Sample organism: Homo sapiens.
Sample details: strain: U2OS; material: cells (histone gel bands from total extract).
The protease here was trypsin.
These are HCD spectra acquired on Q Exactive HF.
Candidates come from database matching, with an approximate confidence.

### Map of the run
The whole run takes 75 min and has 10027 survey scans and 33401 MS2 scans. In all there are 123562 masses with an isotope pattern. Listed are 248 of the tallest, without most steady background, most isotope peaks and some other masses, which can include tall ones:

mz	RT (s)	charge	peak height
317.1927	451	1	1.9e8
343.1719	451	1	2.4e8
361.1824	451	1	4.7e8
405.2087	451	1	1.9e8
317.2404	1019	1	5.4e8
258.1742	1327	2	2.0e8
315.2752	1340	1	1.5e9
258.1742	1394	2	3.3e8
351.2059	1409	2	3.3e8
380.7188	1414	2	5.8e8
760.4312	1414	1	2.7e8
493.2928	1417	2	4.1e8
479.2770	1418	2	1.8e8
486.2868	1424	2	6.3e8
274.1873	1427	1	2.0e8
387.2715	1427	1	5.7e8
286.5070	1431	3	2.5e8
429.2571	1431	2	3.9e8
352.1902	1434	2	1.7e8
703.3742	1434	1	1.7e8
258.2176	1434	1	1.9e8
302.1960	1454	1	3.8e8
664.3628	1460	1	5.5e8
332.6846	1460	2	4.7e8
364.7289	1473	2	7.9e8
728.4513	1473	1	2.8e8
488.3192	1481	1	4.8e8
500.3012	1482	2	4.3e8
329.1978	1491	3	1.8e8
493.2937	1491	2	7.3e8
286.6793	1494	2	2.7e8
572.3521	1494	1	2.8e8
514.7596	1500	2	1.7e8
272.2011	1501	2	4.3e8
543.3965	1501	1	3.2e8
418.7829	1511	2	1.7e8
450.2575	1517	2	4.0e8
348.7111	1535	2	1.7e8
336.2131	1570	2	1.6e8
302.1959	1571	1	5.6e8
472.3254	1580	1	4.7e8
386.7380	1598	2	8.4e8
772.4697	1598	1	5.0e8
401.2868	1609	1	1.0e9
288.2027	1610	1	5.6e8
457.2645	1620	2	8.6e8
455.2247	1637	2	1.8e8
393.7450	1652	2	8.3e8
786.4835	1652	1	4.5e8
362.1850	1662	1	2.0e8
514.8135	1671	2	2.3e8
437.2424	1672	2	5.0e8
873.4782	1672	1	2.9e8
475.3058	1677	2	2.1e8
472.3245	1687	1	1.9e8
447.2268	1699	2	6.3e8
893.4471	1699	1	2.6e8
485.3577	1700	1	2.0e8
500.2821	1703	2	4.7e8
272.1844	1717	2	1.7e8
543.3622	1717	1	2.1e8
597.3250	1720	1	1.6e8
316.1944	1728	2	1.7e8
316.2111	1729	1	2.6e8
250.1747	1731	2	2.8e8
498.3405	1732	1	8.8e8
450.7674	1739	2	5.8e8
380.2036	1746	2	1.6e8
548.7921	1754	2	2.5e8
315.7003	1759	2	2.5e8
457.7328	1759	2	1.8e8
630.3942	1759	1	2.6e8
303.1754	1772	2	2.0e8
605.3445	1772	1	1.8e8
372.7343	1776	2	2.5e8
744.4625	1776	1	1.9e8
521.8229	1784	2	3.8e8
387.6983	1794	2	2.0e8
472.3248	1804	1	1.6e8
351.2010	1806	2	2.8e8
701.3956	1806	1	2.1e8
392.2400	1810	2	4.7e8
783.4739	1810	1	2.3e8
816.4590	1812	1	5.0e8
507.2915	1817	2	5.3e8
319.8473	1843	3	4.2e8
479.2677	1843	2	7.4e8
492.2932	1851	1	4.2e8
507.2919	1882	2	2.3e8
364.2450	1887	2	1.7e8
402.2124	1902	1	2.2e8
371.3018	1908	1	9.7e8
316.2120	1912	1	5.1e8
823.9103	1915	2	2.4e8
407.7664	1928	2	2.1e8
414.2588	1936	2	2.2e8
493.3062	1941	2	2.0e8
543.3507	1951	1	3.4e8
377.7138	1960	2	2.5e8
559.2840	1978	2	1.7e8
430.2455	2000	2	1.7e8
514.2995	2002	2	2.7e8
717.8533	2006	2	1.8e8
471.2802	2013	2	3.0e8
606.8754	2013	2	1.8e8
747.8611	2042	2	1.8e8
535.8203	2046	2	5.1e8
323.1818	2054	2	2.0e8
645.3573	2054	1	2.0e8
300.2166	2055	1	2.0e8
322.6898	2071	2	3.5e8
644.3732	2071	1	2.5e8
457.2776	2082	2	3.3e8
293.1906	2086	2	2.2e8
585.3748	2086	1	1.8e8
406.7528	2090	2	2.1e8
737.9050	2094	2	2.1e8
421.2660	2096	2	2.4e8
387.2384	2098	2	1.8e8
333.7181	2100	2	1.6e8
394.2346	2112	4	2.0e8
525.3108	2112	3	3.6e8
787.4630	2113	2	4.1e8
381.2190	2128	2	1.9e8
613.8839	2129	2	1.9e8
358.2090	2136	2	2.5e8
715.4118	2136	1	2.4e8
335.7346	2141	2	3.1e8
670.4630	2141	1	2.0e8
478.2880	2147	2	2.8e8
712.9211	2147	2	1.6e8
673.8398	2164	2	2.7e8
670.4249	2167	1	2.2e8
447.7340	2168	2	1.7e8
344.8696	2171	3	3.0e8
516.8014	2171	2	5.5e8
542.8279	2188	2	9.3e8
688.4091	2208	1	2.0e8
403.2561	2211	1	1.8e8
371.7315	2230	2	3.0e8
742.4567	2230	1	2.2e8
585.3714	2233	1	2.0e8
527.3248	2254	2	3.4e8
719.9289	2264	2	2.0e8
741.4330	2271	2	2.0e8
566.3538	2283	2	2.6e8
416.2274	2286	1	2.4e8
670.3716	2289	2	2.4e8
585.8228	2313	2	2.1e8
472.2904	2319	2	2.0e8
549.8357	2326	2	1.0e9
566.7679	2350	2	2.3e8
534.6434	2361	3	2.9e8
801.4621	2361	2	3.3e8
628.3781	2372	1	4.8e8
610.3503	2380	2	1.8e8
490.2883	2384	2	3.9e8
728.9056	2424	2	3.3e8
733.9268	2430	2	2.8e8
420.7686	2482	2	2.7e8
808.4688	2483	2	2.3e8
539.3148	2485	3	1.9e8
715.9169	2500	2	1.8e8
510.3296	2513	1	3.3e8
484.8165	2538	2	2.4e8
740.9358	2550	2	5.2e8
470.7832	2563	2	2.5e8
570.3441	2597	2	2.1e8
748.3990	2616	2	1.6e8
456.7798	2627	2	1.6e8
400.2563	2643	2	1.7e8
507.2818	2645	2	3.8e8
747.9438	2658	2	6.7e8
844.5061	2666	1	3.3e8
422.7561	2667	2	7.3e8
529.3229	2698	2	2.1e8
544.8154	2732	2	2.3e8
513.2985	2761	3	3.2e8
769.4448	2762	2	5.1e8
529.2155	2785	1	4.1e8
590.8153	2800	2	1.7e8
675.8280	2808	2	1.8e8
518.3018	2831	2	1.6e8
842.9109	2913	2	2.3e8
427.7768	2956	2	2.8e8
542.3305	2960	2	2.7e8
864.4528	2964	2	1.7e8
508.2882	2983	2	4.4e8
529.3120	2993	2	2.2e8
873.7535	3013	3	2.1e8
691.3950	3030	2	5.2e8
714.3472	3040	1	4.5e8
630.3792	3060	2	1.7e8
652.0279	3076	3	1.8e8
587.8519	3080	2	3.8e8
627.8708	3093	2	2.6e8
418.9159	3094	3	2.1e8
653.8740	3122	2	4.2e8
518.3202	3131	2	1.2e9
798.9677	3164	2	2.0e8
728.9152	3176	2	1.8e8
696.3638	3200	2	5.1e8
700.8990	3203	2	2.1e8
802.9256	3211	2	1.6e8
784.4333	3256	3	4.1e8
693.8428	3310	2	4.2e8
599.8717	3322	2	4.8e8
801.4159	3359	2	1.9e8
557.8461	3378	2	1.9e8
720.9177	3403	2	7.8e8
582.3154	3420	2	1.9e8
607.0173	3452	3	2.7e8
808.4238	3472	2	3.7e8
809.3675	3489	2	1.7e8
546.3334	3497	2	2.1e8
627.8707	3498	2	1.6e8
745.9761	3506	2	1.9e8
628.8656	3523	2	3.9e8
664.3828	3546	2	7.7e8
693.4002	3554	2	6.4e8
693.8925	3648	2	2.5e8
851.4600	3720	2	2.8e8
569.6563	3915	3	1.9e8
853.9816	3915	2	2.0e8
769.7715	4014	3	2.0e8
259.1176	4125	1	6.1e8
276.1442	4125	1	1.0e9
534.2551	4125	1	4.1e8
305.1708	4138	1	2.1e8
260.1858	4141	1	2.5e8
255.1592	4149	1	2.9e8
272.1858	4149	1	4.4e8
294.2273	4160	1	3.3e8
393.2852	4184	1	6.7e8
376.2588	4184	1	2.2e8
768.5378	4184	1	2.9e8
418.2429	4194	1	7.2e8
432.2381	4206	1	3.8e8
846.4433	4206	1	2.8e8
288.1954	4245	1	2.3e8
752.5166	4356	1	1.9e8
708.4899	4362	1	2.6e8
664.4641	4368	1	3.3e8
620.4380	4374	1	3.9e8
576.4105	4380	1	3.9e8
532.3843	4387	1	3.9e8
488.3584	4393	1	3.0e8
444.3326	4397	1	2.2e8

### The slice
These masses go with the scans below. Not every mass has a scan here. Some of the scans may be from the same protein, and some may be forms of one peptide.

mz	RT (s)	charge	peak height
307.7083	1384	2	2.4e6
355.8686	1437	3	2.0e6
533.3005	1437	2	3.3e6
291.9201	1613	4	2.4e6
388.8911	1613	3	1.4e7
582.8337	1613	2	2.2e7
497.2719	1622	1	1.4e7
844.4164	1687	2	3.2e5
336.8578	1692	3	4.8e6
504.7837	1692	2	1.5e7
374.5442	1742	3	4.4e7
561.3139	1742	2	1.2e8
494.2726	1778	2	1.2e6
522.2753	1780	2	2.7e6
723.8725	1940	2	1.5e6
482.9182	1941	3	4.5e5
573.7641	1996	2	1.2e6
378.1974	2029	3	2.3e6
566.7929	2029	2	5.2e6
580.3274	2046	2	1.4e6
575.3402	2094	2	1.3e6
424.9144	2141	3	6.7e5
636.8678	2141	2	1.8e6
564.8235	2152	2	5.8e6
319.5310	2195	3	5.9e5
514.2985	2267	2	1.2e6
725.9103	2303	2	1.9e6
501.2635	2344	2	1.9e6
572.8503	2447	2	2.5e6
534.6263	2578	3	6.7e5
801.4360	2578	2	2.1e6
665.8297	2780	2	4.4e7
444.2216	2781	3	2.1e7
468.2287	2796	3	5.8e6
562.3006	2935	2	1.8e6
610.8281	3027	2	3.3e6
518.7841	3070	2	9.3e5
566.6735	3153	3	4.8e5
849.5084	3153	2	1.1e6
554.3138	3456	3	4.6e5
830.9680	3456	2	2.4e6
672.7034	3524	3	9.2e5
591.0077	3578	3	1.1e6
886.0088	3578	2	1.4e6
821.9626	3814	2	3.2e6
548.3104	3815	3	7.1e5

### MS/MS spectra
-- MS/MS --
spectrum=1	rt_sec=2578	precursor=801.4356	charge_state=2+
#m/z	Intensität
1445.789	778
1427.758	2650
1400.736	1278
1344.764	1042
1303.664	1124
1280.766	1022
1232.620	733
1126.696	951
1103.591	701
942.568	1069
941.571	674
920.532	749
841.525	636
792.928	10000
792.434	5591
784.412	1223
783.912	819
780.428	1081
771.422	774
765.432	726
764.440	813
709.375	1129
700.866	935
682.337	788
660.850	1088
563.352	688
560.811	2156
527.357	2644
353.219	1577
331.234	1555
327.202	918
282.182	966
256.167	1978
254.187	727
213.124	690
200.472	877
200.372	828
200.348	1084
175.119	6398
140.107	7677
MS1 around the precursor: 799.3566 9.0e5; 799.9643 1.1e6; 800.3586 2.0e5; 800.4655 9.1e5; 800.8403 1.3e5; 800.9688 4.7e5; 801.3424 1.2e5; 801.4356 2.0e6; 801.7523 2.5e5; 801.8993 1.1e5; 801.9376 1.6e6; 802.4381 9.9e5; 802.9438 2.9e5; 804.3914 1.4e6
Labelled peaks:
y1 175.119
y6 920.532
y8 2+ 560.811
y10 2+ 660.850
y11 2+ 709.375
b2 282.182
b3 353.219
b6 682.337
b11 1427.758
y8-NH3 1103.591
y9-NH3 1232.620
y10-NH3 1303.664
y11-NH3 2+ 700.866
a2 254.187
p-H2O 2+ 792.434
p-NH3 2+ 792.928
Peptide candidates:
- K[Propionyl]PAEAERYK[Propionyl]LER: 90%
Source protein: Flotillin-1 (FLOT1, O75955)

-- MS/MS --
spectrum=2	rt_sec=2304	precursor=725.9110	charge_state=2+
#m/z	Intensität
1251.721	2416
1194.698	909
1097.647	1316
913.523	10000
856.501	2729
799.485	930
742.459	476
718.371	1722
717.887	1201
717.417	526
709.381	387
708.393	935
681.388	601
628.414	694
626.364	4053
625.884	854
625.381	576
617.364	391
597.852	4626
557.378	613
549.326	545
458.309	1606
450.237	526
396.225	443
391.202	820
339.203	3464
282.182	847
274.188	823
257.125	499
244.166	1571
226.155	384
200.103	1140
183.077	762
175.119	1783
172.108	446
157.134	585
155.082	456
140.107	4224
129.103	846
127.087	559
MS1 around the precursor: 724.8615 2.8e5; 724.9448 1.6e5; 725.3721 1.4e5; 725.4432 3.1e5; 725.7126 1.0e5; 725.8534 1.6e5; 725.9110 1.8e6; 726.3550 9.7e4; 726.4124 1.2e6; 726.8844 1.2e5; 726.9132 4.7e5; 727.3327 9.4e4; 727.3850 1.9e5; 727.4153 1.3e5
Labelled peaks:
y1 175.119
y2 274.188
y3 458.309
y4 557.378
y5 628.414
y6 742.459
y7 799.485
y8 856.501
y9 913.523
y10 1097.647
y10 2+ 549.326
y11 1194.698
y11 2+ 597.852
y12 1251.721
y12 2+ 626.364
b2 200.103
b3 257.125
b2-NH3 183.077
a2 172.108
int(GP-CO) 127.087
int(GP) 155.082
int(PK[Propionyl]) 282.182
int(GPK[Propionyl]) 339.203
int(GPK[Propionyl]G) 396.225
Peptide candidates:
- AQGPK[Propionyl]GGGNAVK[Propionyl]VR: 90%
Source protein: Peptidyl-prolyl cis-trans isomerase NIMA-interacting 4 (PIN4, Q9Y237)

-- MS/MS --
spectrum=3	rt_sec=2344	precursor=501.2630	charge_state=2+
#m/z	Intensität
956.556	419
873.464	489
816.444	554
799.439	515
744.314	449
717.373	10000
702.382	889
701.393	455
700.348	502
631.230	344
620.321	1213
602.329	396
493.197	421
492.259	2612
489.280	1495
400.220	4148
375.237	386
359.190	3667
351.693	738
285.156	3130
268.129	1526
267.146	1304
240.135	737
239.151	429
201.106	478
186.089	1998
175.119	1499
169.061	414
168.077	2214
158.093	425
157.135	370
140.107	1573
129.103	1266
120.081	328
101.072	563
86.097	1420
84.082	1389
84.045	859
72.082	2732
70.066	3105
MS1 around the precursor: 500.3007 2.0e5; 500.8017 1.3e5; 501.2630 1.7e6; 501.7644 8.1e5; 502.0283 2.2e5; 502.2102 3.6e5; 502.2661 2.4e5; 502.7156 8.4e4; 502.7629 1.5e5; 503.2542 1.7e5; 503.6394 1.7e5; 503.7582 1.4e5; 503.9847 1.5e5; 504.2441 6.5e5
Labelled peaks:
y1 175.119
y3 375.237
y4 489.280
y5 620.321
y6 717.373
y6 2+ 359.190
y7 816.444
y8 873.464
b2 186.089
b3 285.156
y6-NH3 700.348
b2-H2O 168.077
b2-NH3 169.061
b3-H2O 267.146
b3-NH3 268.129
a1 101.072
a2 158.093
p-H2O 2+ 492.259
imm. P 70.066
imm. V 72.082
imm. Q-NH3 84.045
imm. L/I 86.097
Peptide candidates:
- QGVPMNSLR: 99%
Source protein: Small ubiquitin-related modifier 1 (SUMO1, P63165)

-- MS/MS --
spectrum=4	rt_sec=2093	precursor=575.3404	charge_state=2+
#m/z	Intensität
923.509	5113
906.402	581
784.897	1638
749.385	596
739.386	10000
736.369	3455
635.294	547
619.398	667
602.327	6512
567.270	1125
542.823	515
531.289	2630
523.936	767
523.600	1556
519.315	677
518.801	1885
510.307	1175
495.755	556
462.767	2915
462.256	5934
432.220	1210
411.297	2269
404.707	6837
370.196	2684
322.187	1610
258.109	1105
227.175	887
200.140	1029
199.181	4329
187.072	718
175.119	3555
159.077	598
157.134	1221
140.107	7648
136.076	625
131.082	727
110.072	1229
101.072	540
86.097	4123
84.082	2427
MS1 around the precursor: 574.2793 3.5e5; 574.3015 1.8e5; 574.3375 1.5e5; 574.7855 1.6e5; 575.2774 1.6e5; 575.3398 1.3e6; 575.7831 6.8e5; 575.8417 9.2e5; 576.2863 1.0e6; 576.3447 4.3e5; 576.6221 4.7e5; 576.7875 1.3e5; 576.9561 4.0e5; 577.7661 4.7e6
Labelled peaks:
y1 175.119
y3 432.220
y4 531.289
y5 602.327
y6 739.386
y6 2+ 370.196
y7 923.509
y7 2+ 462.256
y8 2+ 518.801
b2 227.175
b3 411.297
b5 619.398
a2 199.181
int(QE) 258.109
int(K[Propionyl]H) 322.187
imm. L/I 86.097
imm. Q 101.072
imm. H 110.072
Peptide candidates:
- LIK[Propionyl]HAVQER: 90%
Source protein: 116 kDa U5 small nuclear ribonucleoprotein component (EFTUD2, Q15029)

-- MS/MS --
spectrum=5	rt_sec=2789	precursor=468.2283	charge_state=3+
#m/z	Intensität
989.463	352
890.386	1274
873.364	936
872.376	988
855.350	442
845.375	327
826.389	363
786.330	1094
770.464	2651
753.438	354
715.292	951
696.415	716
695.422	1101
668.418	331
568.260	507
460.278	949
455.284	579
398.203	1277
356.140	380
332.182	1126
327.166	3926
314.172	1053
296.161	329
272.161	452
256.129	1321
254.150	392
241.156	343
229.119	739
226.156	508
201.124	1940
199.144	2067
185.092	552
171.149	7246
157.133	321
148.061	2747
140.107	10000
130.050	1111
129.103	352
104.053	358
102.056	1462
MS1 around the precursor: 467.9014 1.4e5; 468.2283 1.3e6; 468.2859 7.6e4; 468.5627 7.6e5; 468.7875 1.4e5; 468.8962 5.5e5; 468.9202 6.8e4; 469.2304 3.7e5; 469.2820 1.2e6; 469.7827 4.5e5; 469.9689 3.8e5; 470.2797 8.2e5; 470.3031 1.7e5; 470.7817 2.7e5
Labelled peaks:
y1 148.061
y2 332.182
b2 199.144
b3 314.172
y1-H2O 130.050
b3-H2O 296.161
a2 171.149
int(AHM[Oxidation]) 356.140
imm. E 102.056
imm. M 104.053
Peptide candidates:
- VVDLMAHM[Oxidation]ASK[Propionyl]E: 30%
- VVDLM[Oxidation]AHMASK[Propionyl]E: 5%
Localization is not certain.
Source protein: Glyceraldehyde-3-phosphate dehydrogenase (GAPDH, P04406), if the peptide is right

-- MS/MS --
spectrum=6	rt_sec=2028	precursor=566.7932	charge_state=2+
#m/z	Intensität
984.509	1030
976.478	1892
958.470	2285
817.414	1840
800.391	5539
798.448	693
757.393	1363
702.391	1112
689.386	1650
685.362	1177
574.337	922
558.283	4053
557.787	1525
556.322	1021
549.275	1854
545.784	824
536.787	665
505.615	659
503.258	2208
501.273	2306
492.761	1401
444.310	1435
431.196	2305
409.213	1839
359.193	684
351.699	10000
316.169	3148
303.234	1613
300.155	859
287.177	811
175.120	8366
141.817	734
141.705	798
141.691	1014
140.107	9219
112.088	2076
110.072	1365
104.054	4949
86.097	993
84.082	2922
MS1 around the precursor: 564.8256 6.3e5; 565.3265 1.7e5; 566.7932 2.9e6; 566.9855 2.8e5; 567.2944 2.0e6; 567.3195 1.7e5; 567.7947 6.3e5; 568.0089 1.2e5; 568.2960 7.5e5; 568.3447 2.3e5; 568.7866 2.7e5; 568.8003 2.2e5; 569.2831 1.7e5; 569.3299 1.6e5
Labelled peaks:
y1 175.120
y4 2+ 287.177
y5 702.391
y5 2+ 351.699
y6 817.414
y6 2+ 409.213
y7 2+ 501.273
b2 316.169
b3 431.196
b7 958.470
y4-NH3 556.322
y5-NH3 685.362
y6-NH3 800.391
y7-NH3 984.509
y7-NH3 2+ 492.761
p-H2O 2+ 557.787
p-NH3 2+ 558.283
int(K[Propionyl]D) 300.155
imm. L/I 86.097
imm. M 104.054
imm. R-NH3 112.088
Peptide candidates:
- MK[Propionyl]DEELRR: 90%
Source protein: Septin-5 (SEPTIN5, Q99719)

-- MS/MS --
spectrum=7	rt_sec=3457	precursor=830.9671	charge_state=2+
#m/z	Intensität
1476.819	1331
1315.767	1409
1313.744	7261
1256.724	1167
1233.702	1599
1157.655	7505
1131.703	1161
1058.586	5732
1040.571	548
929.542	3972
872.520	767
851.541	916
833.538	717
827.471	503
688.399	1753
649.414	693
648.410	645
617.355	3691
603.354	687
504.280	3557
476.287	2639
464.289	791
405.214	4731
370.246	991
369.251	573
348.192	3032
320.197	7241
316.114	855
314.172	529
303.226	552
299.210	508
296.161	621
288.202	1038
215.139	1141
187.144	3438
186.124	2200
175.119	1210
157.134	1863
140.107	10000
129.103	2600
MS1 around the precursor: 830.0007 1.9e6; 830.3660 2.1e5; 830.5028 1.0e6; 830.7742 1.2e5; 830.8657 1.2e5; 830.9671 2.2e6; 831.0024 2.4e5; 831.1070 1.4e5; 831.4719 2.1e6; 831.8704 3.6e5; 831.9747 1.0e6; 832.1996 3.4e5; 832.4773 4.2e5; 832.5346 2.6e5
Labelled peaks:
y1 175.119
y2 288.202
y6 688.399
y7 872.520
y8 929.542
y9 1058.586
y11 1256.724
y12 1313.744
y13 1476.819
b2 348.192
b3 405.214
b4 504.280
b5 603.354
b10 1157.655
y9-H2O 1040.571
a1 157.134
a2 320.197
a4 476.287
int(K[Propionyl]AL) 369.251
Peptide candidates:
- K[Propionyl]YGVVEGK[Propionyl]ALSELR: 85%
Source protein: Fructose-2,6-bisphosphatase TIGAR (TIGAR, Q9NQ88)

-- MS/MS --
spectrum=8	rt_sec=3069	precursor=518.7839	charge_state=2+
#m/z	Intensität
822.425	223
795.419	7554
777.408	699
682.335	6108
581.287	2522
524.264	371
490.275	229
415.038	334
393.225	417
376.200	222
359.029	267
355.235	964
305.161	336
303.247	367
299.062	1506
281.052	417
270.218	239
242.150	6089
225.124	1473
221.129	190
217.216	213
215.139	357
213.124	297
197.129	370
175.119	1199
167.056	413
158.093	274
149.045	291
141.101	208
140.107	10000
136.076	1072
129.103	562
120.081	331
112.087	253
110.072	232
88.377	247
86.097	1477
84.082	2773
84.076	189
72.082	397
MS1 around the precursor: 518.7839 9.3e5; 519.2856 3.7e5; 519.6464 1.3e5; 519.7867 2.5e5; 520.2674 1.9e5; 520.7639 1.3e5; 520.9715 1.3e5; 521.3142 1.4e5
Labelled peaks:
y1 175.119
y3 393.225
y4 524.264
y5 581.287
y6 682.335
y7 795.419
y8 2+ 490.275
b2 242.150
b3 355.235
y1-NH3 158.093
y2-NH3 305.161
y3-NH3 376.200
y7-H2O 777.408
b2-NH3 225.124
int(LT-H2O) 197.129
int(LT) 215.139
imm. L/I 86.097
imm. R-NH3 112.087
imm. F 120.081
Peptide candidates:
- GK[Propionyl]LTGMAFR: 90%
Source protein: Glyceraldehyde-3-phosphate dehydrogenase (GAPDH, P04406) (or a close relative)

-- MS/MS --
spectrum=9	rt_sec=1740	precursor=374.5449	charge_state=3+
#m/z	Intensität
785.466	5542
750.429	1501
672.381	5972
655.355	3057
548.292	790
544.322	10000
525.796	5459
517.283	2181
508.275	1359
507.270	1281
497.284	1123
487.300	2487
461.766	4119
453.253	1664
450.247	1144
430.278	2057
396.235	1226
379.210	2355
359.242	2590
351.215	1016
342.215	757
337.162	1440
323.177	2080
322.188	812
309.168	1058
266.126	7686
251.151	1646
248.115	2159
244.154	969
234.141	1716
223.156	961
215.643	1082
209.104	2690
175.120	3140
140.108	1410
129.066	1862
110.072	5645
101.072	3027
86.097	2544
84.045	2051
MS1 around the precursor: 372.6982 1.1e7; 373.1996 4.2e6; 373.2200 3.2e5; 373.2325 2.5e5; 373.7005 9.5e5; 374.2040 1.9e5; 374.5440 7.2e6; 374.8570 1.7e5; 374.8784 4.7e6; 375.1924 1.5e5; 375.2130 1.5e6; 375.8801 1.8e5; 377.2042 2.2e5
Labelled peaks:
y1 175.120
y2 359.242
y3 430.278
y3 2+ 215.643
y4 487.300
y4 2+ 244.154
y5 544.322
y6 672.381
y7 785.466
y8 2+ 461.766
y9 2+ 497.284
y10 2+ 525.796
b2 129.066
b4 337.162
b5 450.247
y2-NH3 342.215
y6-NH3 655.355
y8-NH3 2+ 453.253
y10-NH3 2+ 517.283
a2 101.072
a4 309.168
int(AH) 209.104
int(HL-CO) 223.156
int(HL) 251.151
int(GAH) 266.126
int(AHL) 322.188
int(HLQ) 379.210
imm. Q-NH3 84.045
imm. L/I 86.097
imm. H 110.072
Peptide candidates:
- AGAHLQGGAK[Propionyl]R: 90%
Source protein: Glyceraldehyde-3-phosphate dehydrogenase (GAPDH, P04406)

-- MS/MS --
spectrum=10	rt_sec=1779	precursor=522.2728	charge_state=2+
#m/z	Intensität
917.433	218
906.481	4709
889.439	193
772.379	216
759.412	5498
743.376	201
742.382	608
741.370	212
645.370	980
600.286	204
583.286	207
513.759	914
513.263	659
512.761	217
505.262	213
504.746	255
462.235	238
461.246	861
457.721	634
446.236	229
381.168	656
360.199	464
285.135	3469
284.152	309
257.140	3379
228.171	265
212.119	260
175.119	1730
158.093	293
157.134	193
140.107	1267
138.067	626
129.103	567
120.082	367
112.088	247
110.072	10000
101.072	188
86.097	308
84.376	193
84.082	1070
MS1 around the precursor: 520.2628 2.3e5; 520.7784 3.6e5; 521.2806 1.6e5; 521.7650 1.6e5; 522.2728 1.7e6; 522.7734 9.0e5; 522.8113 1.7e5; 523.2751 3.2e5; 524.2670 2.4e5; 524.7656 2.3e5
Labelled peaks:
y1 175.119
y3 360.199
y4 461.246
y5 645.370
y6 759.412
y7 906.481
b2 285.135
b6 741.370
y1-NH3 158.093
y6-NH3 742.382
b3-H2O 381.168
a2 257.140
p-H2O 2+ 513.263
p-NH3 2+ 513.759
imm. Q 101.072
imm. H 110.072
imm. R-NH3 112.088
imm. F 120.082
Peptide candidates:
- HFNK[Propionyl]TGQR: 90%
Source protein: Ubiquitin carboxyl-terminal hydrolase 5 (USP5, P45974)

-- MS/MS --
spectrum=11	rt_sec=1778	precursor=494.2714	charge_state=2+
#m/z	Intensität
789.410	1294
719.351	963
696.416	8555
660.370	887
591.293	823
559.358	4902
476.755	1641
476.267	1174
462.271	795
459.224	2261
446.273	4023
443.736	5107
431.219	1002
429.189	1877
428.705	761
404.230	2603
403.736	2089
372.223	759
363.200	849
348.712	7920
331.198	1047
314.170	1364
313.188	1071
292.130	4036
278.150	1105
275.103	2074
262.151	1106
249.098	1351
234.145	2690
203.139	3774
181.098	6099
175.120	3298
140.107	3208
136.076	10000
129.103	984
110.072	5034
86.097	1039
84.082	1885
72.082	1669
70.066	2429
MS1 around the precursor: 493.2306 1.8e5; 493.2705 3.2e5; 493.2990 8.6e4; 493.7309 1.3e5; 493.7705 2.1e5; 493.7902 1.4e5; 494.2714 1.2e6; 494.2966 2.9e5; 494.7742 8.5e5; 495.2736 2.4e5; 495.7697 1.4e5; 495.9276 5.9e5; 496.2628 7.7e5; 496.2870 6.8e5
Labelled peaks:
y1 175.120
y2 262.151
y3 446.273
y4 559.358
y5 696.416
y5 2+ 348.712
b2 292.130
b3 429.189
y6-H2O 2+ 403.736
y6-NH3 2+ 404.230
b2-NH3 275.103
imm. L/I 86.097
imm. H 110.072
imm. Y 136.076
Peptide candidates:
- YQHIK[Propionyl]SR: 90%
Source protein: Centrosomal protein of 41 kDa (CEP41, Q9BYV8)

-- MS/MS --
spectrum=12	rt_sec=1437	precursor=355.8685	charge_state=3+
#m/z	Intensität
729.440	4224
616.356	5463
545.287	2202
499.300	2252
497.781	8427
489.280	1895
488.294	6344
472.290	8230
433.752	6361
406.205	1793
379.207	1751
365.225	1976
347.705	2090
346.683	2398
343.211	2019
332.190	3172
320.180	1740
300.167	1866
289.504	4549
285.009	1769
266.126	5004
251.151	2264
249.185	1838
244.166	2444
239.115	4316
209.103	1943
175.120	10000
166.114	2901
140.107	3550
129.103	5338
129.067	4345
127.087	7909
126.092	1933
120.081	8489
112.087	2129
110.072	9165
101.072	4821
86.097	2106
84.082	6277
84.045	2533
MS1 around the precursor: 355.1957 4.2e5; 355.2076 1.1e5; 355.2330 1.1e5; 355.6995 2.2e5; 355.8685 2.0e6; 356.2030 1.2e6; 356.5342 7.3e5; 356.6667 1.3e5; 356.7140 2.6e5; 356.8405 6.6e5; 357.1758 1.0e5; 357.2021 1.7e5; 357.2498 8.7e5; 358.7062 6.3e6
Against scan 9, this peptide measures about 56.03 Da lighter. Recurring here: that scan's b2 and y1. Moved by the same mass, divided by the ion's charge: that scan's y5 to 488.294, y6 to 616.356, y7 to 729.440, y8 2+ to 433.752, y10 2+ to 497.781.
Labelled peaks:
y1 175.120
y5 488.294
y6 616.356
y7 729.440
y7 2+ 365.225
y8 2+ 433.752
y8 3+ 289.504
y10 2+ 497.781
y10 3+ 332.190
b2 129.067
b8 2+ 346.683
y6-NH3 2+ 300.167
a2 101.072
int(AH) 209.103
int(HL) 251.151
int(GAH) 266.126
imm. Q-NH3 84.045
imm. K-NH3 84.082
imm. L/I 86.097
imm. H 110.072
imm. R-NH3 112.087
Peptide candidates:
- AGAHLQGGAKR: 99%
Source protein: Glyceraldehyde-3-phosphate dehydrogenase (GAPDH, P04406)

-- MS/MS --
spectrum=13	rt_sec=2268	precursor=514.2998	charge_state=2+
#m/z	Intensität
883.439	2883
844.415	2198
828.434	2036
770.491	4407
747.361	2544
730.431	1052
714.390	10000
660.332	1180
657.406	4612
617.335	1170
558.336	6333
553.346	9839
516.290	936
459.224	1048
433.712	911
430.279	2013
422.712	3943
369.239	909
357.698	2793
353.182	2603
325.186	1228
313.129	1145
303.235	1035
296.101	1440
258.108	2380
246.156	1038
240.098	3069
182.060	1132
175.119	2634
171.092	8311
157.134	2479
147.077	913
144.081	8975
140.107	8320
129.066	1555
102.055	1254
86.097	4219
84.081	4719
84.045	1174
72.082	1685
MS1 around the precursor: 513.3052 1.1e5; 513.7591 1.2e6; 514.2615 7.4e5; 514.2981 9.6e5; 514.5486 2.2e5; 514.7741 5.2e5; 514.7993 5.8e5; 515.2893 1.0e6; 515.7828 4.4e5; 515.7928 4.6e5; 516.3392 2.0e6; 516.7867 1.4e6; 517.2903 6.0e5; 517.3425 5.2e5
Labelled peaks:
y1 175.119
y2 246.156
y3 430.279
y4 558.336
y5 657.406
y6 770.491
b2 258.108
b2-H2O 240.098
b3-H2O 353.182
a1 102.055
imm. V 72.082
imm. E-H2O 84.045
imm. L/I 86.097
Peptide candidates:
- EQLVQK[Propionyl]AR: 90%
Source protein: 14-3-3 protein gamma (YWHAG, P61981)

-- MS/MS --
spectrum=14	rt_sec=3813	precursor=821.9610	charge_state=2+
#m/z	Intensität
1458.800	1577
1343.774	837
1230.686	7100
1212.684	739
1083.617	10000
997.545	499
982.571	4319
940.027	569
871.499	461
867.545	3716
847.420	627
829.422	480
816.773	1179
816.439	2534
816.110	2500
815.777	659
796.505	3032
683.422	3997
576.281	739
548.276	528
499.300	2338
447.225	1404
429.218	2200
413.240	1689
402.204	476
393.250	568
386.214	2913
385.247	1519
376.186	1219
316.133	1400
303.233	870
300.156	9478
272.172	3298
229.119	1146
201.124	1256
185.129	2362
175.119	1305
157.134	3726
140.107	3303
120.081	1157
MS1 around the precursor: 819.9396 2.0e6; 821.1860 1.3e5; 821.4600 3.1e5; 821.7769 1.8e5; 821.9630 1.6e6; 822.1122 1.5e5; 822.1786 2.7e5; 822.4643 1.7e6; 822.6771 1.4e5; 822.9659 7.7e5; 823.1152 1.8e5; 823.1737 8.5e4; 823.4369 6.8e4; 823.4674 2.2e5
Labelled peaks:
y1 175.119
y2 272.172
y3 386.214
y4 499.300
y5 683.422
y6 796.505
y7 867.545
y8 982.571
y9 1083.617
y10 1230.686
y11 1343.774
y12 1458.800
b2 185.129
b3 300.156
b4 413.240
b8 847.420
y10-H2O 1212.684
a2 157.134
a4 385.247
int(ID-CO) 201.124
int(ID) 229.119
int(DLF) 376.186
imm. F 120.081
Peptide candidates:
- AIDLFTDAIK[Propionyl]LNPR: 90%
Source protein: Hsc70-interacting protein (ST13, P50502) (or a close relative)

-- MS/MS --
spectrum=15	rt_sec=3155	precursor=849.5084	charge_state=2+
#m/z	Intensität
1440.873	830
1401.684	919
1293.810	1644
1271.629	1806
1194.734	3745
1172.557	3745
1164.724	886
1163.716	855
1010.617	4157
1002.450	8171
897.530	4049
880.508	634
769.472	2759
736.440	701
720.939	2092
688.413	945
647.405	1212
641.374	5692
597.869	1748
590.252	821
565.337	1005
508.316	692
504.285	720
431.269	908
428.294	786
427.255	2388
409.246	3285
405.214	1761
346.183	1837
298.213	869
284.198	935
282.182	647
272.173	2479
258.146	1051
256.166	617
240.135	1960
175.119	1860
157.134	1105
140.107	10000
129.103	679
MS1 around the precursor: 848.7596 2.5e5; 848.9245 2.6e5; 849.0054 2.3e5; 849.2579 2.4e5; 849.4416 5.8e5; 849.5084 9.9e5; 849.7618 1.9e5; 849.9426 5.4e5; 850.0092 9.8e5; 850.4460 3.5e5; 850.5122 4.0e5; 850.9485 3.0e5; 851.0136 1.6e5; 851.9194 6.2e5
Labelled peaks:
y1 175.119
y6 641.374
y7 769.472
y8 897.530
y9 1010.617
y10 1194.734
y10 2+ 597.869
y11 1293.810
y11 2+ 647.405
y12 1440.873
y12 2+ 720.939
b3 258.146
b4 405.214
b5 504.285
b6 688.413
y8-NH3 880.508
b3-H2O 240.135
int(AAI) 256.166
int(VK[Propionyl]) 284.198
int(K[Propionyl]L) 298.213
int(FVK[Propionyl]) 431.269
Peptide candidates:
- ASVFVK[Propionyl]LQKPNAAIR: 90%
Source protein: Hsc70-interacting protein (ST13, P50502) (or a close relative)

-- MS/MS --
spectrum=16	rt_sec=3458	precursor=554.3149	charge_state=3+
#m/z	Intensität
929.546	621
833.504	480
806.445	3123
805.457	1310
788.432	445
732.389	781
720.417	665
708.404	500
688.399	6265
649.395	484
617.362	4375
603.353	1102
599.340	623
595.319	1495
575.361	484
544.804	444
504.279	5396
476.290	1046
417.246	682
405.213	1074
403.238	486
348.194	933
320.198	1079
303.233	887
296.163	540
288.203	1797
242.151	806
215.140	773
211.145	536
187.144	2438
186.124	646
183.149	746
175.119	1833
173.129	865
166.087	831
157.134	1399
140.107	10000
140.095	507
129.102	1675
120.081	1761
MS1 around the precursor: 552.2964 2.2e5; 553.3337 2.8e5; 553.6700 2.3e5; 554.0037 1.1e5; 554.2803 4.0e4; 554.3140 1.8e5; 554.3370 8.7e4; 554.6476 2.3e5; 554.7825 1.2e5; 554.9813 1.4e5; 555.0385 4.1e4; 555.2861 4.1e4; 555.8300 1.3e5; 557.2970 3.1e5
The same neutral mass as scan 7, at another charge and at about the same time. Recurring here: scan 7's b2, b3, b4, b5, y1, y2, y6 and y8.
Labelled peaks:
y1 175.119
y2 288.203
y3 417.246
y5 617.362
y6 688.399
y8 929.546
b2 348.194
b3 405.213
b4 504.279
b5 603.353
b6 732.389
b2-NH3 2+ 166.087
a1 157.134
a2 320.198
a4 476.290
int(GK[Propionyl]) 242.151
Peptide candidates:
- K[Propionyl]YGVVEGK[Propionyl]ALSELR: 65%
- [Propionyl]-KYGVVEGK[Propionyl]ALSELR: 15%
Localization is not certain.
Source protein: Fructose-2,6-bisphosphatase TIGAR (TIGAR, Q9NQ88), if the peptide is right

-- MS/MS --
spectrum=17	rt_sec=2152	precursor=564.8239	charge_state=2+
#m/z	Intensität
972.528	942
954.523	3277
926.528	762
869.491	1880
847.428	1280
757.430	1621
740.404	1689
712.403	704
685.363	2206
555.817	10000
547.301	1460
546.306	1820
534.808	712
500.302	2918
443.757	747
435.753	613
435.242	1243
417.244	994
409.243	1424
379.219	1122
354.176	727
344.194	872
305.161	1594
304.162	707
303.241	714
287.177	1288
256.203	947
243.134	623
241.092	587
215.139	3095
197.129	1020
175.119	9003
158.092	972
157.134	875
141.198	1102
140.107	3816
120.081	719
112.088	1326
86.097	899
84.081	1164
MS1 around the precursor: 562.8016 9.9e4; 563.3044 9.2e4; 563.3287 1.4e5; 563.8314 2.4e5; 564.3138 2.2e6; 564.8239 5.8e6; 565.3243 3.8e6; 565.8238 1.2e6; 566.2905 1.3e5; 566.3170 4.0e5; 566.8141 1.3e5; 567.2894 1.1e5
Labelled peaks:
y1 175.119
y2 304.162
y3 417.244
y4 2+ 287.177
y6 2+ 443.757
y7 2+ 500.302
b2 243.134
b5 712.403
b7 954.523
y1-NH3 158.092
y5-NH3 685.363
y6-NH3 869.491
y6-NH3 2+ 435.242
b3-H2O 409.243
a2 215.139
a7 926.528
p-H2O 2+ 555.817
imm. L/I 86.097
imm. R-NH3 112.088
Peptide candidates:
- EIK[Propionyl]ERIER: 90%
Source protein: Hsc70-interacting protein (ST13, P50502) (or a close relative)

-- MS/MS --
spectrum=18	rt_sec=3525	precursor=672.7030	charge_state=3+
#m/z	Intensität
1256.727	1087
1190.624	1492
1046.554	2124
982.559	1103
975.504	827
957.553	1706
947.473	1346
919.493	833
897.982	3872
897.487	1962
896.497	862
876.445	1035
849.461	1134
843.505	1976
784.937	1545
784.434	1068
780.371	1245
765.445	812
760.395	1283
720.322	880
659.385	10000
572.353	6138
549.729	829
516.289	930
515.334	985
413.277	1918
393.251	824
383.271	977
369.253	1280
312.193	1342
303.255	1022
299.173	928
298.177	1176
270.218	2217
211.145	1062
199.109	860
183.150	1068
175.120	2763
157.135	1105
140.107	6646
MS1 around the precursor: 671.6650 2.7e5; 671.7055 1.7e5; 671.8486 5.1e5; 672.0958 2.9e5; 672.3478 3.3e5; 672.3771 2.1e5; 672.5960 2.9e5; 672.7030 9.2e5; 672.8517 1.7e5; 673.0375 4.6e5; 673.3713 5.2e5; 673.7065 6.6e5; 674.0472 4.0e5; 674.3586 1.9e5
Labelled peaks:
y1 175.120
y4 515.334
y5 572.353
y6 659.385
y7 843.505
y8 957.553
b2 211.145
b3 312.193
b9 896.497
b4-H2O 393.251
a2 183.150
int(PT) 199.109
int(PTV) 298.177
int(NK[Propionyl]) 299.173
Peptide candidates:
- LPTVPLSGMYNK[Propionyl]SGGK[Propionyl]VR: 90%
Source protein: Ubiquitin domain-containing protein UBFD1 (UBFD1, O14562)

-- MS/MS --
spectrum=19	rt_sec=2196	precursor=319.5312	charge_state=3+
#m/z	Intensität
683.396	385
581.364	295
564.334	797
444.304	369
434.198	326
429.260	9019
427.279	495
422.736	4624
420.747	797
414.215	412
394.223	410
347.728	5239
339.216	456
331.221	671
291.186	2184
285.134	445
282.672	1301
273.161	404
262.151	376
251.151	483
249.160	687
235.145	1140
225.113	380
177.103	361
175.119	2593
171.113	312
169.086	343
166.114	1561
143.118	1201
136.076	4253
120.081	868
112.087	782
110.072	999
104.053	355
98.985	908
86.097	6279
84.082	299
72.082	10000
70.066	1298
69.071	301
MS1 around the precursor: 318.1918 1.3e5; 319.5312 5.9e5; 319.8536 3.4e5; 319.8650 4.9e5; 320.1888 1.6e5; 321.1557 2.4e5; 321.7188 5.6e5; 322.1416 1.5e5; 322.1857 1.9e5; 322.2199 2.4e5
Labelled peaks:
y1 175.119
y2 331.221
y2 2+ 166.114
y3 444.304
y4 581.364
y4 2+ 291.186
y5 2+ 347.728
y6 2+ 429.260
y3-NH3 427.279
y4-NH3 564.334
y4-NH3 2+ 282.672
y5-NH3 2+ 339.216
y6-NH3 2+ 420.747
a2 235.145
int(LH) 251.151
int(YLH) 414.215
imm. V 72.082
imm. L/I 86.097
imm. H 110.072
imm. R-NH3 112.087
imm. Y 136.076
Peptide candidates:
- VYLHLRR: 99%
Source protein: Ubiquitin carboxyl-terminal hydrolase 5 (USP5, P45974)

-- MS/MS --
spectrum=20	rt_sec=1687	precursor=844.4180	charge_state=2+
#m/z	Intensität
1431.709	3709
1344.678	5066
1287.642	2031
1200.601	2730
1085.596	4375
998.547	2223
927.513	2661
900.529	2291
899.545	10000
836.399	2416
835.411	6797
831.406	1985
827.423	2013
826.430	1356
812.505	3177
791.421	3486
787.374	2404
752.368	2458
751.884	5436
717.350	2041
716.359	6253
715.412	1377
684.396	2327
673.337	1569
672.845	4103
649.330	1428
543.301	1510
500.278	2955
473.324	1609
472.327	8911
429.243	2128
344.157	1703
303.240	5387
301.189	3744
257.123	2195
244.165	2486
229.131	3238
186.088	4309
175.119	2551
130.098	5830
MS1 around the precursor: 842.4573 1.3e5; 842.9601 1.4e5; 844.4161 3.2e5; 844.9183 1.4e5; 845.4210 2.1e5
Labelled peaks:
y2 244.165
y3 301.189
y4 429.243
y5 500.278
y6 684.396
y7 812.505
y8 927.513
y9 998.547
y10 1085.596
y10 2+ 543.301
y11 1200.601
y12 1287.642
y13 1344.678
y13 2+ 672.845
y14 1431.709
y14 2+ 716.359
y15 2+ 751.884
b3 186.088
b4 257.123
b5 344.157
a4 229.131
p-H2O 2+ 835.411
Peptide candidates:
- GGAASGSDSADKK[Propionyl]AQGPK: 75%
- GGAASGSDSADK[Propionyl]KAQGPK: 15%
Localization is not certain.
Source protein: Peptidyl-prolyl cis-trans isomerase NIMA-interacting 4 (PIN4, Q9Y237)

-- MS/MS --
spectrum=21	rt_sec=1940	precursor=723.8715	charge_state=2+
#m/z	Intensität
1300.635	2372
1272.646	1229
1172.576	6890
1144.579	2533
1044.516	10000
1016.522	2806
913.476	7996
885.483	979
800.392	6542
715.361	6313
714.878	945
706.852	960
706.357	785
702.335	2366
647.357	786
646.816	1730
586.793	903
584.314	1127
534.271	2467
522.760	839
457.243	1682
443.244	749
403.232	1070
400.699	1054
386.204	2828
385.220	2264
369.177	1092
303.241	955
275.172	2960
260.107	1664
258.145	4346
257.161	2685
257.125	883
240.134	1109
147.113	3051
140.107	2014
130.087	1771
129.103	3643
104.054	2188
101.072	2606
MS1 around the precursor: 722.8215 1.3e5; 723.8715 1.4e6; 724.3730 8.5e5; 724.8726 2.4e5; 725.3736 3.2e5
Labelled peaks:
y1 147.113
y2 275.172
y3 403.232
y4 534.271
y5 647.357
b4 584.314
b6 800.392
b6 2+ 400.699
b7 913.476
b7 2+ 457.243
b8 1044.516
b8 2+ 522.760
b9 1172.576
b9 2+ 586.793
b10 1300.635
y1-H2O 129.103
y1-NH3 130.087
y2-H2O 257.161
y2-NH3 258.145
y3-H2O 385.220
y3-NH3 386.204
a7 885.483
a8 1016.522
a9 1144.579
a10 1272.646
p-NH3 2+ 715.361
int(QQ) 257.125
int(MQ) 260.107
imm. Q 101.072
imm. M 104.054
Peptide candidates:
- K[Propionyl]QRDSEIMQQK: 85%
Source protein: Small EDRK-rich factor 2 (SERF2, P84101)

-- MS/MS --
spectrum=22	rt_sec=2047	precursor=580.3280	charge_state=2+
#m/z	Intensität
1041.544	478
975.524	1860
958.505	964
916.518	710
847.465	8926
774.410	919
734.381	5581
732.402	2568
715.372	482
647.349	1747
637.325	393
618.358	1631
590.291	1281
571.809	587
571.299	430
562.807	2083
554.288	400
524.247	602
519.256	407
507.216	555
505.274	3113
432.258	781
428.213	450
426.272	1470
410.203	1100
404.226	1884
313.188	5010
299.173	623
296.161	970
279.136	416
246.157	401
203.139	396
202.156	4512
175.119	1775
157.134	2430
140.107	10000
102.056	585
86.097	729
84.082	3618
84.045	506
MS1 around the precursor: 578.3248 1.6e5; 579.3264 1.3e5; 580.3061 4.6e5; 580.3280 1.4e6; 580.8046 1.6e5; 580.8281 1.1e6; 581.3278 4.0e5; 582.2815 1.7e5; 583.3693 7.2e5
Labelled peaks:
y1 175.119
y4 432.258
y6 647.349
y7 734.381
y8 847.465
y9 975.524
b2 313.188
b3 426.272
y9-NH3 958.505
b2-NH3 296.161
a1 157.134
p-NH3 2+ 571.809
imm. Q-NH3 84.045
imm. L/I 86.097
Peptide candidates:
- K[Propionyl]QLSSQGTVR: 90%
Source protein: E3 ubiquitin-protein ligase makorin-2 (MKRN2, Q9H000)

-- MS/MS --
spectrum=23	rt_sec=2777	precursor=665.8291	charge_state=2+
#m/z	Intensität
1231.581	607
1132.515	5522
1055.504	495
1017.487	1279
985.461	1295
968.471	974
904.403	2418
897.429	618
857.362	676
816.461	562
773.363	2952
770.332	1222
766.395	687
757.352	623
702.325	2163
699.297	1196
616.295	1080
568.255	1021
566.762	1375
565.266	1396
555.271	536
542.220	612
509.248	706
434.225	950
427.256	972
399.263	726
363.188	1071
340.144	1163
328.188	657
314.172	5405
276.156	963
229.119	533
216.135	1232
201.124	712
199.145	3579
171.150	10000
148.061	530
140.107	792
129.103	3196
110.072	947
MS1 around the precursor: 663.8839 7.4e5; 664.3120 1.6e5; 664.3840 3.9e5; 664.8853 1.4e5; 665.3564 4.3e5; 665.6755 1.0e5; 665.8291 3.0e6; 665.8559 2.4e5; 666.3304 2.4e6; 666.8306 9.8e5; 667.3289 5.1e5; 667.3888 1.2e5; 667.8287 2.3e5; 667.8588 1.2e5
Labelled peaks:
y1 148.061
y2 276.156
y3 363.188
y4 434.225
y5 565.266
y6 702.325
y7 773.363
y8 904.403
y9 1017.487
y9 2+ 509.248
y10 1132.515
y10 2+ 566.762
y11 1231.581
y11 2+ 616.295
b2 199.145
b3 314.172
b4 427.256
b7 766.395
b8 897.429
b9 968.471
b10 1055.504
a2 171.150
a4 399.263
int(DL-CO) 201.124
int(SK) 216.135
int(DL) 229.119
int(VDL) 328.188
int(MAH) 340.144
imm. H 110.072
Peptide candidates:
- VVDLMAHMASKE: 99%
Source protein: Glyceraldehyde-3-phosphate dehydrogenase (GAPDH, P04406)

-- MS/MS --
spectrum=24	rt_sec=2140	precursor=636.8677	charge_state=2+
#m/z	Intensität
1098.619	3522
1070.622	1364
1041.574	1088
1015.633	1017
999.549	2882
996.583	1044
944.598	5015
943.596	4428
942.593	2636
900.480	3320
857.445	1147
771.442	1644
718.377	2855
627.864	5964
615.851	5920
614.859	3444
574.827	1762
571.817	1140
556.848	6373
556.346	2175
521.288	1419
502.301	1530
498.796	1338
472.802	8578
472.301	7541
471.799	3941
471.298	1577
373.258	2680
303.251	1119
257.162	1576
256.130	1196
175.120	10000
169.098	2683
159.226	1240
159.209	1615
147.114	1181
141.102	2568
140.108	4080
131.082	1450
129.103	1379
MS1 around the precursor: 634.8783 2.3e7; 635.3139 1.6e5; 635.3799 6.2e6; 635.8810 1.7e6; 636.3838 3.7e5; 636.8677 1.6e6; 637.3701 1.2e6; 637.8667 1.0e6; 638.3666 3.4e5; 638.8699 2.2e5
Labelled peaks:
y1 175.120
y3 373.258
y4 502.301
y6 718.377
b6 771.442
b7 900.480
b8 999.549
b9 1098.619
y2-NH3 257.162
y7-NH3 857.445
y8-NH3 1041.574
y8-NH3 2+ 521.288
y9-NH3 2+ 571.817
a9 1070.622
p-H2O 2+ 627.864
Peptide candidates:
- LTK[Propionyl]RSEEVVR: 90%
Source protein: Tax1-binding protein 3 (TAX1BP3, O14907)

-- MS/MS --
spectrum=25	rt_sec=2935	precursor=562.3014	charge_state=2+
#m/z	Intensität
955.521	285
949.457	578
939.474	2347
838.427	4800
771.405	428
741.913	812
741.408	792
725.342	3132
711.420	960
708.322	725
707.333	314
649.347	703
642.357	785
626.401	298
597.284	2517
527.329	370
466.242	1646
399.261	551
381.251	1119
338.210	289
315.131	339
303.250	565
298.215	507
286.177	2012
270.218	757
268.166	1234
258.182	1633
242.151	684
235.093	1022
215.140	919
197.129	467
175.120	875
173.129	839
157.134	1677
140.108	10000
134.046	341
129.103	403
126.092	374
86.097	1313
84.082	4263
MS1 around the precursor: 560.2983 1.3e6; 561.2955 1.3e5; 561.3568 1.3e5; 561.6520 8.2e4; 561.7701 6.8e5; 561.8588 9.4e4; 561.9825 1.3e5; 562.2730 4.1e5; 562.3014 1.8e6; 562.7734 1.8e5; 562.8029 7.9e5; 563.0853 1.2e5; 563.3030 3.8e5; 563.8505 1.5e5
Labelled peaks:
y1 175.120
y4 466.242
y5 597.284
y6 725.342
y7 838.427
y8 939.474
b2 286.177
b3 399.261
y6-H2O 707.333
y6-NH3 708.322
b2-H2O 268.166
b3-H2O 381.251
a1 157.134
a2 258.182
int(TI-H2O) 197.129
int(TI) 215.140
int(IQ) 242.151
imm. L/I 86.097
Peptide candidates:
- K[Propionyl]TIQMGSFR: 90%
Source protein: Protein canopy homolog 2 (CNPY2, Q9Y2B0)

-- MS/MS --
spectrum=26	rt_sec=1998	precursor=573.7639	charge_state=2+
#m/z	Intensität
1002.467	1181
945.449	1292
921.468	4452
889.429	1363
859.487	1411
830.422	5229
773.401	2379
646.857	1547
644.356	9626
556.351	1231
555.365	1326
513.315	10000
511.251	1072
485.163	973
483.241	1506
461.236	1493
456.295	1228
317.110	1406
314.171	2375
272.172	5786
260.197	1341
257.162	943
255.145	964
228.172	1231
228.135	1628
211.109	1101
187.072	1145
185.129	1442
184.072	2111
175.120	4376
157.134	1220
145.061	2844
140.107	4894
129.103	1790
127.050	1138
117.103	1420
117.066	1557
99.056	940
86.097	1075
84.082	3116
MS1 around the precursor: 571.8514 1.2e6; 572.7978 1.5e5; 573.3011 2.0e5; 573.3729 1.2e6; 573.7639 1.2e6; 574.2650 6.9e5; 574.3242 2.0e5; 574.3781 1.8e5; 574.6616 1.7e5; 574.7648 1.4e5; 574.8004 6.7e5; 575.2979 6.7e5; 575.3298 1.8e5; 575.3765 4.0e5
Labelled peaks:
y1 175.120
y2 272.172
y3 456.295
y4 513.315
y5 644.356
y6 773.401
y7 830.422
y8 945.449
y9 1002.467
b2 145.061
b4 317.110
y2-NH3 255.145
y5-NH3 2+ 314.171
b2-H2O 127.050
b3-H2O 184.072
b6-H2O 485.163
a2 117.066
int(GE) 187.072
Peptide candidates:
- GSGDGEMGK[Propionyl]PR: 90%
Source protein: GDP-mannose 4,6 dehydratase (GMDS, O60547)

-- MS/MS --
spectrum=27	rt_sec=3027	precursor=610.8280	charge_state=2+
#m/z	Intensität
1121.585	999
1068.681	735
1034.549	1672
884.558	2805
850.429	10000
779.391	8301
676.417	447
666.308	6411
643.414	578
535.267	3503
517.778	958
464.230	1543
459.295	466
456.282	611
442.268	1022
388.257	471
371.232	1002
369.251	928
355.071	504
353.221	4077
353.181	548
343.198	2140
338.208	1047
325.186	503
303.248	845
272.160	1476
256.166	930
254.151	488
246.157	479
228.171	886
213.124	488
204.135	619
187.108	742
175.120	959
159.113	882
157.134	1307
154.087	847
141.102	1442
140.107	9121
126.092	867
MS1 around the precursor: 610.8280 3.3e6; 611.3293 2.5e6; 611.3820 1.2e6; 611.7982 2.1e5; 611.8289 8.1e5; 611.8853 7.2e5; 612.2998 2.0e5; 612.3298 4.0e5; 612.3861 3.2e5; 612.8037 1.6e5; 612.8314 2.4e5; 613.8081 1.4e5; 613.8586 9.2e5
Labelled peaks:
y1 175.120
y2 246.157
y4 464.230
y5 535.267
y6 666.308
y7 779.391
y8 850.429
y9 1034.549
y9 2+ 517.778
y10 1121.585
b2 187.108
b3 371.232
b4 442.268
b3-H2O 353.221
a2 159.113
int(K[Propionyl]A-CO) 228.171
int(SK[Propionyl]-H2O) 254.151
int(K[Propionyl]A) 256.166
int(SK[Propionyl]) 272.160
int(SK[Propionyl]A-H2O) 325.186
int(SK[Propionyl]A) 343.198
int(K[Propionyl]AL) 369.251
int(SK[Propionyl]AL) 456.282
Peptide candidates:
- VSK[Propionyl]ALMASMAR: 90%
Source protein: Melanoma-associated antigen D2 (MAGED2, Q9UNF1)

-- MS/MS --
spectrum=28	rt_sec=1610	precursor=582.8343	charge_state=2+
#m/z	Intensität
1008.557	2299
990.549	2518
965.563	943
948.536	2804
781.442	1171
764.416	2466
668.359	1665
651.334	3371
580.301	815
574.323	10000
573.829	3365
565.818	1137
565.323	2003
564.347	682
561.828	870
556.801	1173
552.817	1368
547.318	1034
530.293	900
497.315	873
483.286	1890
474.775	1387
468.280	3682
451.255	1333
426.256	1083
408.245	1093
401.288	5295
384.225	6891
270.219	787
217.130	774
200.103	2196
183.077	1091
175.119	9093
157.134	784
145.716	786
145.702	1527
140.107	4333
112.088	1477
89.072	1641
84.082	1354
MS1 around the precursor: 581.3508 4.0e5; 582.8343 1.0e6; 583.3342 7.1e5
Labelled peaks:
y1 175.119
y3 468.280
y5 668.359
y6 781.442
y7 965.563
y7 2+ 483.286
y8 2+ 547.318
b2 200.103
b3 384.225
b8 990.549
y3-NH3 451.255
y4-NH3 580.301
y5-NH3 651.334
y6-NH3 764.416
y7-NH3 948.536
y7-NH3 2+ 474.775
b2-NH3 183.077
p-H2O 2+ 573.829
p-NH3 2+ 574.323
imm. R-NH3 112.088
Peptide candidates:
- AQK[Propionyl]IAEHRR: 90%
Source protein: Hsc70-interacting protein (ST13, P50502)

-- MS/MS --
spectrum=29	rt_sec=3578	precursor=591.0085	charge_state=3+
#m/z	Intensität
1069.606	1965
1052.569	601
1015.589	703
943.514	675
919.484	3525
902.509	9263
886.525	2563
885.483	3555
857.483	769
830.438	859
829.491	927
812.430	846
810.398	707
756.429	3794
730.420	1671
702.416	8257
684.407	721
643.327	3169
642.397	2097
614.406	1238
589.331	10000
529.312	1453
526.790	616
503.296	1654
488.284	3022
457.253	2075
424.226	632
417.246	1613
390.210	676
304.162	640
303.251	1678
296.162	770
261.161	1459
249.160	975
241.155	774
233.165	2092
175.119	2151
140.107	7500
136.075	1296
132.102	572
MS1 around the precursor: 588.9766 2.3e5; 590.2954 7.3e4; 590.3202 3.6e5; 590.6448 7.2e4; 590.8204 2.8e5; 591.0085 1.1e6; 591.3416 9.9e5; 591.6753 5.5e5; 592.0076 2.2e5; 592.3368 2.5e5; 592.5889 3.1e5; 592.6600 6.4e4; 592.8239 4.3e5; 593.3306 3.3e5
Labelled peaks:
y1 175.119
y2 304.162
y3 417.246
y4 488.284
y5 589.331
y6 702.416
y7 886.525
y8 1015.589
b5 529.312
b6 642.397
b7 756.429
b8 885.483
b9 1069.606
y6-H2O 684.407
b9-NH3 1052.569
b9-NH3 2+ 526.790
a8 857.483
Peptide candidates:
- SRLATLNEK[Propionyl]LTALER: 90%
Source protein: Protein BRICK1 (BRK1, Q8WUW1)

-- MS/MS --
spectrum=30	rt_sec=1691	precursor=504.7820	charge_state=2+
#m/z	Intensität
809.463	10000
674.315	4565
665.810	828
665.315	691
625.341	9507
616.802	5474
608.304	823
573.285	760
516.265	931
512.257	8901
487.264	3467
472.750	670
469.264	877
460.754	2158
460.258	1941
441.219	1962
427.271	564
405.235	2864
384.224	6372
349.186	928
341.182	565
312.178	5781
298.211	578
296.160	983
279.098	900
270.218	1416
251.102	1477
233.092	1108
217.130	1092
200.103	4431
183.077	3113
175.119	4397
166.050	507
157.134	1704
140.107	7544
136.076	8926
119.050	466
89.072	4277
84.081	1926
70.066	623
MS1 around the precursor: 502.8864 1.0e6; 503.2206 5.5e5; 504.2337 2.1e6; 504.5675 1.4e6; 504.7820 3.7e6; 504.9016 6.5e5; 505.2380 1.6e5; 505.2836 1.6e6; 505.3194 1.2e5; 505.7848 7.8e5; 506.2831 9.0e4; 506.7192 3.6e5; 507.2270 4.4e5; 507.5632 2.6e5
Relative to scan 28, this peptide measures about 156.10 Da lighter. Shared peaks include that scan's b2, b3 and y1. Moved by the same mass, divided by the ion's charge: scan 28's y3 to 312.178 (y2 here), y5 to 512.257 (y4 here), y6 to 625.341 (y5 here), y7 to 809.463 (y6 here), y7 2+ to 405.235 (y6 2+ here).
Labelled peaks:
y1 175.119
y2 312.178
y3 441.219
y4 512.257
y5 625.341
y6 809.463
y6 2+ 405.235
y7 2+ 469.264
b2 200.103
b3 384.224
y7-H2O 2+ 460.258
y7-NH3 2+ 460.754
b2-NH3 183.077
int(K[Propionyl]I-CO) 270.218
int(K[Propionyl]I) 298.211
Peptide candidates:
- AQK[Propionyl]IAEHR: 90%
Source protein: Hsc70-interacting protein (ST13, P50502)

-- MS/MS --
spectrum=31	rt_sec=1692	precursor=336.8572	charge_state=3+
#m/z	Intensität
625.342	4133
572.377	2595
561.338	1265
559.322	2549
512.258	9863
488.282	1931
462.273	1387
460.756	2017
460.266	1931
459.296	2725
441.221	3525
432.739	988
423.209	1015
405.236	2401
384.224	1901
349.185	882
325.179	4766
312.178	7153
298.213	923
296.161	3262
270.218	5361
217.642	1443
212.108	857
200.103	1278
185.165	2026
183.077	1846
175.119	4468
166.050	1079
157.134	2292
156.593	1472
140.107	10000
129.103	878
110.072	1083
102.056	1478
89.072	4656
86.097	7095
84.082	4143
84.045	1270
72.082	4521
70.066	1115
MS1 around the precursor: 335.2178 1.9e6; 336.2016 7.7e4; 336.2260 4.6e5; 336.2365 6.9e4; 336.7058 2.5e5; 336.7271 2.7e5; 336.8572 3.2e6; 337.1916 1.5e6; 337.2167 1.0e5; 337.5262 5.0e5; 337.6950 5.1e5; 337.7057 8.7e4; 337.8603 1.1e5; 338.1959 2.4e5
Same neutral mass as scan 30, at another charge and at about the same time. The peaks in common include scan 30's b2, b3, y1, y2, y3, y4, y5 and y6 2+.
Labelled peaks:
y1 175.119
y2 312.178
y2 2+ 156.593
y3 441.221
y4 512.258
y5 625.342
y6 2+ 405.236
b2 200.103
b3 384.224
y3-H2O 423.209
y3-H2O 2+ 212.108
y7-NH3 2+ 460.756
b2-NH3 183.077
int(K[Propionyl]I-CO) 270.218
int(K[Propionyl]I) 298.213
imm. E-H2O 84.045
imm. L/I 86.097
imm. E 102.056
imm. H 110.072
Peptide candidates:
- AQK[Propionyl]IAEHR: 90%
Source protein: Hsc70-interacting protein (ST13, P50502)

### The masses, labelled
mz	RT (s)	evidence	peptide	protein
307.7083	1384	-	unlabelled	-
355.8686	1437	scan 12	AGAHLQGGAKR	GAPDH
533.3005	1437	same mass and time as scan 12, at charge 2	AGAHLQGGAKR	GAPDH
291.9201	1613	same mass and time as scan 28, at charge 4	AQK[Propionyl]IAEHRR	ST13
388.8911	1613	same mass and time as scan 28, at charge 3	AQK[Propionyl]IAEHRR	ST13
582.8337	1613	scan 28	AQK[Propionyl]IAEHRR	ST13
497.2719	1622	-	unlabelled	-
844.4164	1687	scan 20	GGAASGSDSADKK[Propionyl]AQGPK (site uncertain)	PIN4
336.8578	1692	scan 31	AQK[Propionyl]IAEHR	ST13
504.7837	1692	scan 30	AQK[Propionyl]IAEHR	ST13
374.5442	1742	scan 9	AGAHLQGGAK[Propionyl]R	GAPDH
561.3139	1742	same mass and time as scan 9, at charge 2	AGAHLQGGAK[Propionyl]R	GAPDH
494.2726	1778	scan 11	YQHIK[Propionyl]SR	CEP41
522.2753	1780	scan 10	HFNK[Propionyl]TGQR	USP5
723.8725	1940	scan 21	K[Propionyl]QRDSEIMQQK	SERF2
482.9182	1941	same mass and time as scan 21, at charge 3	K[Propionyl]QRDSEIMQQK	SERF2
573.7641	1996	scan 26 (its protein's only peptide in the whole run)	GSGDGEMGK[Propionyl]PR	GMDS (rests on one peptide)
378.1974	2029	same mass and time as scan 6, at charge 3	MK[Propionyl]DEELRR	SEPTIN5
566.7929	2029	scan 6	MK[Propionyl]DEELRR	SEPTIN5
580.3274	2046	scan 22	K[Propionyl]QLSSQGTVR	MKRN2
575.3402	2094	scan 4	LIK[Propionyl]HAVQER	EFTUD2
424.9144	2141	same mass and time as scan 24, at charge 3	LTK[Propionyl]RSEEVVR	TAX1BP3
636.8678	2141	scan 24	LTK[Propionyl]RSEEVVR	TAX1BP3
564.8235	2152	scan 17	EIK[Propionyl]ERIER	ST13 (or a close relative)
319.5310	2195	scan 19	VYLHLRR	USP5
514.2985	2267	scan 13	EQLVQK[Propionyl]AR	YWHAG
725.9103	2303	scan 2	AQGPK[Propionyl]GGGNAVK[Propionyl]VR	PIN4
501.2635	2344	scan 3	QGVPMNSLR	SUMO1
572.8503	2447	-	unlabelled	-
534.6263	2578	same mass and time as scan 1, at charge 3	K[Propionyl]PAEAERYK[Propionyl]LER	FLOT1
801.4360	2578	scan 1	K[Propionyl]PAEAERYK[Propionyl]LER	FLOT1
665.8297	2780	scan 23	VVDLMAHMASKE	GAPDH
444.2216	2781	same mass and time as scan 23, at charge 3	VVDLMAHMASKE	GAPDH
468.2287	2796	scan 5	VVDLMAHM[Oxidation]ASK[Propionyl]E (only a guess)	GAPDH, if the peptide is right
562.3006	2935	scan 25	K[Propionyl]TIQMGSFR	CNPY2
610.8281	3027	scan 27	VSK[Propionyl]ALMASMAR	MAGED2
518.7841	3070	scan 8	GK[Propionyl]LTGMAFR	GAPDH (or a close relative)
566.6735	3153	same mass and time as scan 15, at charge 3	ASVFVK[Propionyl]LQKPNAAIR	ST13 (or a close relative)
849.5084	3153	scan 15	ASVFVK[Propionyl]LQKPNAAIR	ST13 (or a close relative)
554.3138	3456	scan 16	K[Propionyl]YGVVEGK[Propionyl]ALSELR (uncertain)	TIGAR, if the peptide is right
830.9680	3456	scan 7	K[Propionyl]YGVVEGK[Propionyl]ALSELR	TIGAR
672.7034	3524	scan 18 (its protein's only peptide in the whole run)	LPTVPLSGMYNK[Propionyl]SGGK[Propionyl]VR	UBFD1 (rests on one peptide)
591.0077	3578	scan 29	SRLATLNEK[Propionyl]LTALER	BRK1
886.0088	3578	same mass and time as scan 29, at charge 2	SRLATLNEK[Propionyl]LTALER	BRK1
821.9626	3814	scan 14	AIDLFTDAIK[Propionyl]LNPR	ST13 (or a close relative)
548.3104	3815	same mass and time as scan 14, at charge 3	AIDLFTDAIK[Propionyl]LNPR	ST13 (or a close relative)

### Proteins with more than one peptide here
- Scans 2 and 20: 2 peptides of Peptidyl-prolyl cis-trans isomerase NIMA-interacting 4 (PIN4, Q9Y237). These scans cover residues 15-41 of its 131 residues.
- Scans 8, 9, 12 and 23: 3 peptides of Glyceraldehyde-3-phosphate dehydrogenase (GAPDH, P04406). These scans cover residues 108-118, 226-234 and 324-335 of its 335 residues. 1 of the peptides could also come from a close relative. Scan 5 may belong here too.
- Scans 10 and 19: 2 peptides of Ubiquitin carboxyl-terminal hydrolase 5 (USP5, P45974). These scans cover residues 61-75 of its 858 residues.
- Scans 14, 15, 17, 28, 30 and 31: 5 peptides of Hsc70-interacting protein (ST13, P50502). These scans cover residues 133-146, 155-169, 228-236 and 246-253 of its 369 residues. 3 of the peptides could also come from a close relative.